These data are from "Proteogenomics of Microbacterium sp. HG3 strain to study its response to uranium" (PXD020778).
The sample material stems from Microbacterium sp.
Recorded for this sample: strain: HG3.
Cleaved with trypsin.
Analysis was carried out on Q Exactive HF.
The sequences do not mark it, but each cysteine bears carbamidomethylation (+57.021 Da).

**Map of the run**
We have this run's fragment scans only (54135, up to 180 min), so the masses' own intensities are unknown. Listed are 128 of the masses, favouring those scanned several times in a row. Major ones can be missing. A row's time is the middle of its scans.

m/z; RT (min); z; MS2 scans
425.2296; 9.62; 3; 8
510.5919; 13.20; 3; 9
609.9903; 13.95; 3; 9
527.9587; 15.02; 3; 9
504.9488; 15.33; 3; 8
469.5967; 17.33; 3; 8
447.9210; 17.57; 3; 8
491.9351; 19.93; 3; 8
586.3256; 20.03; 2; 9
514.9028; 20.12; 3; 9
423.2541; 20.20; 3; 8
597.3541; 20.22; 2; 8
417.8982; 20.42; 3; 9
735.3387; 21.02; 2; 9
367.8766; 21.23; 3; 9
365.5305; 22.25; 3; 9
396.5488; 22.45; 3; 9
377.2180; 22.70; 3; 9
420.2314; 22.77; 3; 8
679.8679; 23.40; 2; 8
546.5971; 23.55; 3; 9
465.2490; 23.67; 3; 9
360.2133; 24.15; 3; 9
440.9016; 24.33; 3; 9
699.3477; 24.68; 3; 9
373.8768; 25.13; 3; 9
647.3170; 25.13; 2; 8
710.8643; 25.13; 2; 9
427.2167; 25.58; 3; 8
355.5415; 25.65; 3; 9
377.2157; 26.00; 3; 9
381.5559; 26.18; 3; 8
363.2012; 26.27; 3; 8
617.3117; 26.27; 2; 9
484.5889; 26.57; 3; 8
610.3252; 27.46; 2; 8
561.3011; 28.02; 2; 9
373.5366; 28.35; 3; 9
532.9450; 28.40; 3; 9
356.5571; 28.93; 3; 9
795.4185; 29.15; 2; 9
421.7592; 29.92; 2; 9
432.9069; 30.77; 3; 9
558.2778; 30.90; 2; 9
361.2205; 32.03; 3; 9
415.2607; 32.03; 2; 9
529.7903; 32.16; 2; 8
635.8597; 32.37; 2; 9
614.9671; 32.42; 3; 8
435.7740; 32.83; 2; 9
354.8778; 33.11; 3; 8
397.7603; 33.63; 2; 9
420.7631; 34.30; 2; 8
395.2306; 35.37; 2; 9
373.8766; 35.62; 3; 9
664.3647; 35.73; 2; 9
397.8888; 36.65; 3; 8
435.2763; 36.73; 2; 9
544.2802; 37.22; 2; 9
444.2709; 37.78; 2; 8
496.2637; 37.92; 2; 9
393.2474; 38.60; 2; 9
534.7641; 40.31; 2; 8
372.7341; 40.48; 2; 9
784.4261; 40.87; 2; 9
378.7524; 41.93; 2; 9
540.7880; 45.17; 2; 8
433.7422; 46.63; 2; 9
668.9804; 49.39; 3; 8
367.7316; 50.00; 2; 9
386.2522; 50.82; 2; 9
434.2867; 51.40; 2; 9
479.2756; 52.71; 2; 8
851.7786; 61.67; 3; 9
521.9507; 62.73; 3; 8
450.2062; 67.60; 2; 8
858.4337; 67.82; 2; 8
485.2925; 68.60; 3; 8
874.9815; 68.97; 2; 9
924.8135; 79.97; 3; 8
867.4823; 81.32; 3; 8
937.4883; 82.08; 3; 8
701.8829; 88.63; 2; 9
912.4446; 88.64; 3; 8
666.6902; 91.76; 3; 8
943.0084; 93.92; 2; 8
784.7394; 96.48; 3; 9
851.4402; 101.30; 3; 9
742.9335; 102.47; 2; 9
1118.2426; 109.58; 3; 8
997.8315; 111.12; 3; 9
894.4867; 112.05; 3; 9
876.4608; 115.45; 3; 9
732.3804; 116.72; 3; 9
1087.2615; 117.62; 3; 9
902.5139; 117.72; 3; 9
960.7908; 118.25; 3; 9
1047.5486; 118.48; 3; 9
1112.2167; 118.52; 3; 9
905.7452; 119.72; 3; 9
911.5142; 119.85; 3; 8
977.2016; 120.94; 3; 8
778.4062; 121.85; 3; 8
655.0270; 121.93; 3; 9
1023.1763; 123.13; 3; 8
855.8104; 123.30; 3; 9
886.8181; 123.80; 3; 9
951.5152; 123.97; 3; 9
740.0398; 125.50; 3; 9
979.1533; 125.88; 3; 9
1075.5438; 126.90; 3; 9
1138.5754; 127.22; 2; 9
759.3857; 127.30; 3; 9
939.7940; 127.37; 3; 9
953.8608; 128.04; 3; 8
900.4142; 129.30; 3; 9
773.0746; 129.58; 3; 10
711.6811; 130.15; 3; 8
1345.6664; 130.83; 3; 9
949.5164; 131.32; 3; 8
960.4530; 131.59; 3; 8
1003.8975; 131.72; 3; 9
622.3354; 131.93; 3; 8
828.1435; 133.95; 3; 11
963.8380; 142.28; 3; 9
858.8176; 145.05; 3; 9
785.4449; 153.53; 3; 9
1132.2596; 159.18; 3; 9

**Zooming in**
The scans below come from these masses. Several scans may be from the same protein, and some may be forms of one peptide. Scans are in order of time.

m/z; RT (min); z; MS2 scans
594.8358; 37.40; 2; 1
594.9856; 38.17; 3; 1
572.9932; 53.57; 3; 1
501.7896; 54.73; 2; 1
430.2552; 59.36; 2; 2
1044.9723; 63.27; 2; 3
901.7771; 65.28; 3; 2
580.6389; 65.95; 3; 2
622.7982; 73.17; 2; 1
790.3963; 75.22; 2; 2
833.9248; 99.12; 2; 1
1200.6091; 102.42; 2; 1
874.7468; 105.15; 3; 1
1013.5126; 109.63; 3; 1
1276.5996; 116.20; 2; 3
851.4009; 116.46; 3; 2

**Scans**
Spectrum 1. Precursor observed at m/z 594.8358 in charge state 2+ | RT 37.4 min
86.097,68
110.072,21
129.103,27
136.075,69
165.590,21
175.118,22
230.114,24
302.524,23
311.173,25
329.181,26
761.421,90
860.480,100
Suggested sequence: AGTVVATDISVR
Match probability: 90%
Competing matches: none found
Ions assigned: 86.10 -> L/I immonium, 175.12 -> y1, 230.11 -> b3, 311.17 -> b4-H2O, 329.18 -> b4, 761.42 -> y7, 860.48 -> y8

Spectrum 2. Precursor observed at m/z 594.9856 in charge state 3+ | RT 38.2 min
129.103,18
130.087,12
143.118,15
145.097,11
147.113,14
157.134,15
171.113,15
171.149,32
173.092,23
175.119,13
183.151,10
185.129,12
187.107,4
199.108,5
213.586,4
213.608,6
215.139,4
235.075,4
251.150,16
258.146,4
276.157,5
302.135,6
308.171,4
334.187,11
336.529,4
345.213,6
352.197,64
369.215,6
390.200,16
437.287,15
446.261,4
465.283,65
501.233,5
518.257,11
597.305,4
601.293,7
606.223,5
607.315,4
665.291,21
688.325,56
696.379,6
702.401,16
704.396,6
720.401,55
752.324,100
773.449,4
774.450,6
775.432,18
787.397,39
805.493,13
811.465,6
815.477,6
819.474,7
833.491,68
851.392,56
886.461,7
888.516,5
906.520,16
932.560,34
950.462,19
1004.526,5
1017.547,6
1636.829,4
Suggested sequence: LTHLPTGIVVSM[Oxidation]QNEK
Match probability: 60%
Competing matches: ITHLPTGIVVSM[Oxidation]QNEK - 20%; ITHLPTGLVVSM[Oxidation]QNEK - 10%; ITHIPTGLVVSM[Oxidation]QNEK - 10%
Source protein: Peptide chain release factor 2 (prfB, A0ACD4BA32, Microbacterium maritypicum)
Ions assigned for the first candidate: 129.10 -> y1-H2O, 130.09 -> y1-NH3, 143.12 -> internal-GI-CO, 147.11 -> y1, 171.11 -> internal-GI, 187.11 -> internal-VS, 199.11 -> internal-PT, 215.14 -> b2, 235.08 -> internal-SM[Oxidation], 251.15 -> internal-HL, 258.15 -> y2-H2O, 276.16 -> y2, 334.19 -> b3-H2O, 352.20 -> b3, 369.22 -> internal-LPTG, 390.20 -> y3, 437.29 -> a4, 465.28 -> b4, 501.23 -> y4-NH3, 518.26 -> y4, 601.29 -> y5-CH4SO, 665.29 -> y5, 688.33 -> y6-CH4SO, 702.40 -> b7-H2O, 720.40 -> b7, 752.32 -> y6, 787.40 -> y7-CH4SO, 805.49 -> a8, 815.48 -> b8-H2O, 833.49 -> b8, 851.39 -> y7, 886.46 -> y8-CH4SO, 932.56 -> b9, 950.46 -> y8, 1636.83 -> b15

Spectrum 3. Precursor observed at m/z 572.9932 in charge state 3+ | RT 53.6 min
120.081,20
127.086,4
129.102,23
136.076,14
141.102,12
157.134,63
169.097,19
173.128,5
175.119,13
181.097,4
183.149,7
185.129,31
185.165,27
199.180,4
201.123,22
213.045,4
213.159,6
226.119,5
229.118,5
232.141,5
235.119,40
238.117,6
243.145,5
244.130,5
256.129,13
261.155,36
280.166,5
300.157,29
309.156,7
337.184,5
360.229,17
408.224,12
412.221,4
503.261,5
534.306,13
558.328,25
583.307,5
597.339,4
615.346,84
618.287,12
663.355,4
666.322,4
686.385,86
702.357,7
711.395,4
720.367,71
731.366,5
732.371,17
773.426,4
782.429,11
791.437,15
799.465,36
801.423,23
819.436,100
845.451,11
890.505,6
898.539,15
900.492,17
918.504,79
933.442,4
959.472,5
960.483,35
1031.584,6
Suggested sequence: HPSLVEGVVLAGPTVNK
Match probability: 99%
Competing matches: none found
Ions assigned: 129.10 -> y1-H2O, 173.13 -> internal-SL-CO, 185.17 -> internal-LV-CO, 201.12 -> internal-SL, 213.16 -> internal-LV, 226.12 -> internal-AGP, 229.12 -> internal-VE, 235.12 -> b2, 238.12 -> internal-GPT-H2O, 243.15 -> y2-H2O, 244.13 -> y2-NH3, 256.13 -> internal-GPT, 261.16 -> y2, 360.23 -> y3, 412.22 -> internal-PTVN, 534.31 -> b5, 558.33 -> y5, 583.31 -> internal-PSLVEG, 597.34 -> y6-H2O, 615.35 -> y6, 663.36 -> b6, 686.39 -> y7, 702.36 -> b7-H2O, 720.37 -> b7, 782.43 -> y8-NH3, 791.44 -> a8, 799.47 -> y8, 801.42 -> b8-H2O, 819.44 -> b8, 890.51 -> a9, 898.54 -> y9, 900.49 -> b9-H2O, 918.50 -> b9, 1031.58 -> b10
Likely co-fragmented peptide: AIDLIDEAGAR/2 at m/z 572.30, with 175.12 -> y1, 185.13 -> b2, 300.16 -> b3, 503.26 -> y5, 618.29 -> y6, 731.37 -> y7

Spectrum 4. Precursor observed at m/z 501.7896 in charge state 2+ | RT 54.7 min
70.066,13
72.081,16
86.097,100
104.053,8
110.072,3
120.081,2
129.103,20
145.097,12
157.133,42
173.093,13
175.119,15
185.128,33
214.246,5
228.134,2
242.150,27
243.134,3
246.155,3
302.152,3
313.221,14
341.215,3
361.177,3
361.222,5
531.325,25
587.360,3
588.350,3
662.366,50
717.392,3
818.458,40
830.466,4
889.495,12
Suggested sequence: LAGVMGIVSR
Match probability: 90%
Competing matches: none found
Source protein: MOSC domain-containing protein (NMQ05_03510, A0ACD4B817, Microbacterium maritypicum)
Ions assigned: 72.08 -> V immonium, 86.10 -> L/I immonium, 104.05 -> M immonium, 157.13 -> a2, 175.12 -> y1, 185.13 -> b2, 228.13 -> internal-AGV, 242.15 -> b3, 302.15 -> internal-MGI, 313.22 -> a4, 341.22 -> b4, 361.22 -> y3, 531.33 -> y5, 662.37 -> y6, 818.46 -> y8, 889.50 -> y9

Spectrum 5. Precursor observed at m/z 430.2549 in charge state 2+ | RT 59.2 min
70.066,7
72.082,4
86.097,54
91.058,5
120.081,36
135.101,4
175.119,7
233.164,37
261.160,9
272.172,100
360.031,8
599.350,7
Suggested sequence: LFLVDPR
Match probability: 95%
Competing matches: none found
Ions assigned: 70.07 -> P immonium, 72.08 -> V immonium, 86.10 -> L/I immonium, 120.08 -> F immonium, 175.12 -> y1, 233.16 -> a2, 261.16 -> b2, 272.17 -> y2, 599.35 -> y5

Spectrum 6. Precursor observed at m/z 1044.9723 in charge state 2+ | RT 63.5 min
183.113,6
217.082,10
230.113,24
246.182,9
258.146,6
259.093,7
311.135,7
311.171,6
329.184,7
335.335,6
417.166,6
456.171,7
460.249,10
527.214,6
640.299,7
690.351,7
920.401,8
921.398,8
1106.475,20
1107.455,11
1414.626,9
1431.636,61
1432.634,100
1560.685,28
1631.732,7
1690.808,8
Suggested sequence: LSEEAGAPDLWDDTENAQK
Match probability: 90%
Competing matches: none found
Source protein: Peptide chain release factor 2 (prfB, A0ACD4BA32, Microbacterium maritypicum)
Ions assigned: 183.11 -> b2-H2O, 258.15 -> y2-NH3, 329.18 -> y3-NH3, 460.25 -> y4, 640.30 -> b7-H2O, 690.35 -> y6, 920.40 -> y8, 921.40 -> y8 M+1, 1106.48 -> y9, 1414.63 -> y12-NH3, 1431.64 -> y12, 1432.63 -> y12 M+1

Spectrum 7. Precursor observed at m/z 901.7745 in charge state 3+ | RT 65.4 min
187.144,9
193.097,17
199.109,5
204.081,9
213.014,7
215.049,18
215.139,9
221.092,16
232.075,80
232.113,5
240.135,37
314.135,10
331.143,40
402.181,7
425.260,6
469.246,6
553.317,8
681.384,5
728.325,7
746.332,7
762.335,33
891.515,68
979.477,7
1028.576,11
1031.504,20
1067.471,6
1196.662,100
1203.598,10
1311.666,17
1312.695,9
Suggested sequence: ACVATGWPTDGYLDPAHPLQQHIR
Match probability: 90%
Competing matches: none found
Ions assigned: 193.10 -> internal-GY-CO, 199.11 -> internal-PT, 204.08 -> a2, 221.09 -> internal-GY, 232.08 -> b2, 314.14 -> internal-PTD, 331.14 -> b3, 402.18 -> b4, 425.26 -> y3, 553.32 -> y4, 681.38 -> y5, 728.33 -> b7-H2O, 746.33 -> b7, 891.52 -> y7, 1028.58 -> y8, 1067.47 -> b20-NH3^2+, 1196.66 -> y10

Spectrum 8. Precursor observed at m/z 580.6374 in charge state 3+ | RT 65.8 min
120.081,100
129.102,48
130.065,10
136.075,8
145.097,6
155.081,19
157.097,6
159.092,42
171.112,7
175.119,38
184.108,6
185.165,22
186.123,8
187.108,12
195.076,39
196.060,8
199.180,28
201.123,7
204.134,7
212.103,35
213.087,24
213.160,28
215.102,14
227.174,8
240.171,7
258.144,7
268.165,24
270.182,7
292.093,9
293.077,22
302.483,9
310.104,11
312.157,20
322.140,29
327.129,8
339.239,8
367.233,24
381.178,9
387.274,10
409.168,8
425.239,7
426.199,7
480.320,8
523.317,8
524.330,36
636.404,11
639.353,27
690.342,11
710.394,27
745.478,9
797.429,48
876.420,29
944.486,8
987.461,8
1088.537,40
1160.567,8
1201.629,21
Suggested sequence: NPDVIIGSFSADHVIR
Match probability: 90%
Competing matches: none found
Source protein: Sugar phosphate nucleotidyltransferase (NMQ05_06225, A0ACD4B9V6, Microbacterium maritypicum)
Ions assigned: 120.08 -> F immonium, 171.11 -> internal-IG, 175.12 -> y1, 184.11 -> a2, 185.17 -> internal-VI-CO, 187.11 -> internal-DV-CO, 195.08 -> b2-NH3, 199.18 -> internal-II-CO, 212.10 -> b2, 213.09 -> internal-PD, 213.16 -> internal-VI, 215.10 -> internal-DV, 227.17 -> internal-II, 258.14 -> internal-IGS, 310.10 -> b3-NH3, 312.16 -> internal-PDV, 322.14 -> internal-SFS, 327.13 -> b3, 387.27 -> y3, 409.17 -> b4-NH3, 425.24 -> internal-PDVI, 426.20 -> b4, 524.33 -> y4, 639.35 -> y5, 710.39 -> y6, 797.43 -> y7, 944.49 -> y8, 1088.54 -> y10, 1201.63 -> y11

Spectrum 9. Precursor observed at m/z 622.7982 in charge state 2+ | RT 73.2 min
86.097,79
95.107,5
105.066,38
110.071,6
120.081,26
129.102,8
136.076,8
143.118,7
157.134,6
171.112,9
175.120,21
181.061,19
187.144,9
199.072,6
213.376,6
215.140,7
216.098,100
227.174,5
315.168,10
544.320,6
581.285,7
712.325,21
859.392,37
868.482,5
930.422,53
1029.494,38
Suggested sequence: SQVAFMGYWR
Match probability: 99%
Competing matches: none found
Ions assigned: 120.08 -> F immonium, 136.08 -> Y immonium, 143.12 -> internal-VA-CO, 171.11 -> internal-VA, 175.12 -> y1, 199.07 -> b2-NH3, 216.10 -> b2, 315.17 -> b3, 581.29 -> y4, 712.33 -> y5, 859.39 -> y6, 930.42 -> y7, 1029.49 -> y8

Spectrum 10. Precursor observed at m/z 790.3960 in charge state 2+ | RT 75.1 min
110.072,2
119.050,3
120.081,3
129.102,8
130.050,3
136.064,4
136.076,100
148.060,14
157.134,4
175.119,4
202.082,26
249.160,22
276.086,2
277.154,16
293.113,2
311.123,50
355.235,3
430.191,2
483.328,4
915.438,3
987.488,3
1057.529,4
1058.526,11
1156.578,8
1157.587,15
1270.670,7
Suggested sequence: SNIDDEKIAAVLYE
Match probability: 99%
Competing matches: none found
Ions assigned: 130.05 -> y1-H2O, 136.08 -> Y immonium, 148.06 -> y1, 202.08 -> b2, 249.16 -> internal-LY-CO, 277.15 -> internal-LY, 293.11 -> y2-H2O, 311.12 -> y2, 355.24 -> internal-IAAV, 430.19 -> b4, 915.44 -> b8, 1057.53 -> b10, 1156.58 -> b11

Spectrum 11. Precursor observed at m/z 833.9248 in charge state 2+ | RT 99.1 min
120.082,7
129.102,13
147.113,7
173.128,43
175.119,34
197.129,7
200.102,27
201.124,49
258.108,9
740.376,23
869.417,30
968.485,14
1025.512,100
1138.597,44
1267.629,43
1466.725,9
Suggested sequence: SLAQELGVEAMSLYR
Match probability: 99%
Competing matches: none found
Ions assigned: 173.13 -> a2, 175.12 -> y1, 200.10 -> internal-AQ, 201.12 -> b2, 258.11 -> internal-QE, 740.38 -> y6, 869.42 -> y7, 968.49 -> y8, 1025.51 -> y9, 1138.60 -> y10, 1267.63 -> y11, 1466.73 -> y13

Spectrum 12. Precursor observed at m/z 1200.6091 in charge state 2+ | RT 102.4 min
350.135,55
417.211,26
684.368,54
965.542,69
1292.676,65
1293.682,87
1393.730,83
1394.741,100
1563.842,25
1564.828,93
Suggested sequence: EGYICTIGITPTEPAIGFGYIK
Match probability: 90%
Competing matches: none found
Source protein: Sugar phosphate nucleotidyltransferase (NMQ05_06225, A0ACD4B9V6, Microbacterium maritypicum)
Ions assigned: 350.14 -> b3, 684.37 -> y6, 965.54 -> y9, 1292.68 -> y12, 1293.68 -> y12 M+1, 1393.73 -> y13, 1394.74 -> y13 M+1, 1563.84 -> y15

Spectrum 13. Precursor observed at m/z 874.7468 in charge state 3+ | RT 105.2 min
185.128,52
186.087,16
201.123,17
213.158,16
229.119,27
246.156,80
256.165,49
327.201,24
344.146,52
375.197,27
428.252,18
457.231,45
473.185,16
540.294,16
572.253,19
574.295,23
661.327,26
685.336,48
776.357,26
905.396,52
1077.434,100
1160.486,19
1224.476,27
Suggested sequence: LDDLEVLIGLANEM[Oxidation]GDEDSAQEAR as its M+3 isotope
Match probability: 98%
Competing matches: none found
Source protein: Peptide chain release factor 2 (prfB, A0ACD4BA32, Microbacterium maritypicum)
Ions assigned: 185.13 -> internal-LA, 186.09 -> internal-AN, 201.12 -> a2, 213.16 -> internal-VL, 229.12 -> b2, 246.16 -> y2, 344.15 -> b3, 375.20 -> y3, 457.23 -> b4, 473.19 -> internal-DDLE, 574.30 -> y5, 661.33 -> y6, 685.34 -> b6, 776.36 -> y7, 905.40 -> y8, 1077.43 -> y10, 1160.49 -> y11-CH4SO, 1224.48 -> y11

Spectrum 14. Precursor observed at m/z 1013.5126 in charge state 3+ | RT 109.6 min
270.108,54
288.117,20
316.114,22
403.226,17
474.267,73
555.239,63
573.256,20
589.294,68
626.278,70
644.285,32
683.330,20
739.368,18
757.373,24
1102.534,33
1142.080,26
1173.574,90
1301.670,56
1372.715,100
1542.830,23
Suggested sequence: GTEEGVAIGPLIDEDAVAKAGELVDDAVER
Match probability: 90%
Competing matches: none found
Ions assigned: 270.11 -> b3-H2O, 288.12 -> b3, 316.11 -> internal-EEG, 403.23 -> y3, 474.27 -> y4, 555.24 -> b6-H2O, 573.26 -> b6, 589.29 -> y5, 626.28 -> b7-H2O, 644.29 -> b7, 739.37 -> b8-H2O, 757.37 -> b8, 1102.53 -> y10, 1173.57 -> y11, 1301.67 -> y12, 1372.72 -> y13, 1542.83 -> y15

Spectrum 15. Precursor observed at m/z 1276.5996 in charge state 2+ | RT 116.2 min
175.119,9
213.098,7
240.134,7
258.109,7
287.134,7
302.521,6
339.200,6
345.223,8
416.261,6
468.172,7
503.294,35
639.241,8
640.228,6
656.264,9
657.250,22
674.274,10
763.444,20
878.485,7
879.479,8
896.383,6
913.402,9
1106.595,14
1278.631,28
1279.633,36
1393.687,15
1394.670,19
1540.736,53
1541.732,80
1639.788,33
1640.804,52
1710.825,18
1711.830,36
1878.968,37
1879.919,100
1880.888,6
Suggested sequence: TGQESGNPAAVFDGDLDDFISAGIR
Match probability: 99%
Competing matches: none found
Source protein: Peptide chain release factor 2 (prfB, A0ACD4BA32, Microbacterium maritypicum)
Ions assigned: 175.12 -> y1, 240.13 -> internal-PAA, 287.13 -> b3, 339.20 -> internal-PAAV, 345.22 -> y3, 416.26 -> y4, 503.29 -> y5, 656.26 -> b7-H2O, 657.25 -> b7-NH3, 674.27 -> b7, 763.44 -> y7, 896.38 -> b10-NH3, 913.40 -> b10, 1106.60 -> y10, 1278.63 -> y12, 1279.63 -> y12 M+1, 1540.74 -> y14, 1541.73 -> y14 M+1, 1639.79 -> y15, 1640.80 -> y15 M+1, 1710.83 -> y16, 1711.83 -> y16 M+1

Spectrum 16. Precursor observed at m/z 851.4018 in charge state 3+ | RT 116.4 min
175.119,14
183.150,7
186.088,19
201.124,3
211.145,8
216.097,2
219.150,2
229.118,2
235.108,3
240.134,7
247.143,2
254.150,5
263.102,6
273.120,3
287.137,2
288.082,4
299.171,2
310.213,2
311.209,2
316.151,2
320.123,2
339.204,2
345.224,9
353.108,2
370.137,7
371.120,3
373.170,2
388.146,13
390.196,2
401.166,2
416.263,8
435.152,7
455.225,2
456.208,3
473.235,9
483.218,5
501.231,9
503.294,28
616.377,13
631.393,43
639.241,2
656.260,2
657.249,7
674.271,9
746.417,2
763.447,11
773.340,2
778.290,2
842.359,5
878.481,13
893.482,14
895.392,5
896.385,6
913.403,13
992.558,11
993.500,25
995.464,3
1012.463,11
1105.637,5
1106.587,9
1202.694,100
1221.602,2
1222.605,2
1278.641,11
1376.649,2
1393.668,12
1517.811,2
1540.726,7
The same neutral mass as scan 15, at another charge and at about the same time. The peaks in common include that scan's y1, y3, y4, y5, y7, y10, y12 and y14.
Suggested sequence: TGQESGNPAAVFDGDLDDFISAGIR
Match probability: 99%
Competing matches: none found
Source protein: Peptide chain release factor 2 (prfB, A0ACD4BA32, Microbacterium maritypicum)
Ions assigned: 175.12 -> y1, 201.12 -> internal-IS, 216.10 -> internal-SAG, 219.15 -> internal-VF-CO, 229.12 -> internal-DL, 235.11 -> internal-FD-CO, 240.13 -> internal-PAA, 247.14 -> internal-VF, 263.10 -> internal-FD, 287.14 -> b3, 288.08 -> internal-DGD, 320.12 -> internal-FDG, 339.20 -> internal-PAAV, 345.22 -> y3, 401.17 -> internal-DGDL, 416.26 -> y4, 435.15 -> internal-FDGD, 503.29 -> y5, 616.38 -> y6, 656.26 -> b7-H2O, 657.25 -> b7-NH3, 674.27 -> b7, 746.42 -> y7-NH3, 763.45 -> y7, 842.36 -> b9, 878.48 -> y8, 895.39 -> b10-H2O, 896.39 -> b10-NH3, 913.40 -> b10, 993.50 -> y9, 1012.46 -> b11, 1106.59 -> y10, 1221.60 -> y11, 1222.61 -> y11 M+1, 1278.64 -> y12, 1376.65 -> y13-NH3, 1393.67 -> y13, 1540.73 -> y14
Likely co-fragmented peptide: GQSDIPLVFDPFLVR/2 at m/z 851.96, with 186.09 -> b2, 273.12 -> b3, 388.15 -> b4, 501.23 -> b5, 631.39 -> y5, 992.56 -> y8, 1105.64 -> y9, 1202.69 -> y10

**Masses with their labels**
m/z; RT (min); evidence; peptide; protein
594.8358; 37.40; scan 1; AGTVVATDISVR; -
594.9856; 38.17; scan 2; LTHLPTGIVVSM[Oxidation]QNEK (I or L uncertain); prfB
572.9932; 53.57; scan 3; HPSLVEGVVLAGPTVNK; -
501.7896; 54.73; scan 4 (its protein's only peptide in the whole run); LAGVMGIVSR; MOSC domain-containing protein (A0ACD4B817) (rests on one peptide)
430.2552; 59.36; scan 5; LFLVDPR; -
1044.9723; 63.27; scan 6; LSEEAGAPDLWDDTENAQK; prfB
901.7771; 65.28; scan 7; ACVATGWPTDGYLDPAHPLQQHIR; -
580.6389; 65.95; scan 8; NPDVIIGSFSADHVIR; Sugar phosphate nucleotidyltransferase (A0ACD4B9V6)
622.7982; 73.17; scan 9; SQVAFMGYWR; -
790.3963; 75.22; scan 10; SNIDDEKIAAVLYE; -
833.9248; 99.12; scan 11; SLAQELGVEAMSLYR; -
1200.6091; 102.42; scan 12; EGYICTIGITPTEPAIGFGYIK; Sugar phosphate nucleotidyltransferase (A0ACD4B9V6)
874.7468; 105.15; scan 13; LDDLEVLIGLANEM[Oxidation]GDEDSAQEAR as its M+3 isotope; prfB
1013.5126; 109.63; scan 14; GTEEGVAIGPLIDEDAVAKAGELVDDAVER; -
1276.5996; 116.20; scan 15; TGQESGNPAAVFDGDLDDFISAGIR; prfB
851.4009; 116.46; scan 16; TGQESGNPAAVFDGDLDDFISAGIR; prfB

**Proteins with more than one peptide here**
- Scans 2, 6, 13, 15 and 16: 4 peptides of Peptide chain release factor 2 (prfB, A0ACD4BA32, Microbacterium maritypicum). These scans cover residues 36-54, 76-99, 262-277 and 337-361 of its 369 residues.
- Scans 8 and 12: 2 peptides of Sugar phosphate nucleotidyltransferase (NMQ05_06225, A0ACD4B9V6, Microbacterium maritypicum). These scans cover residues 108-123 and 141-162 of its 371 residues.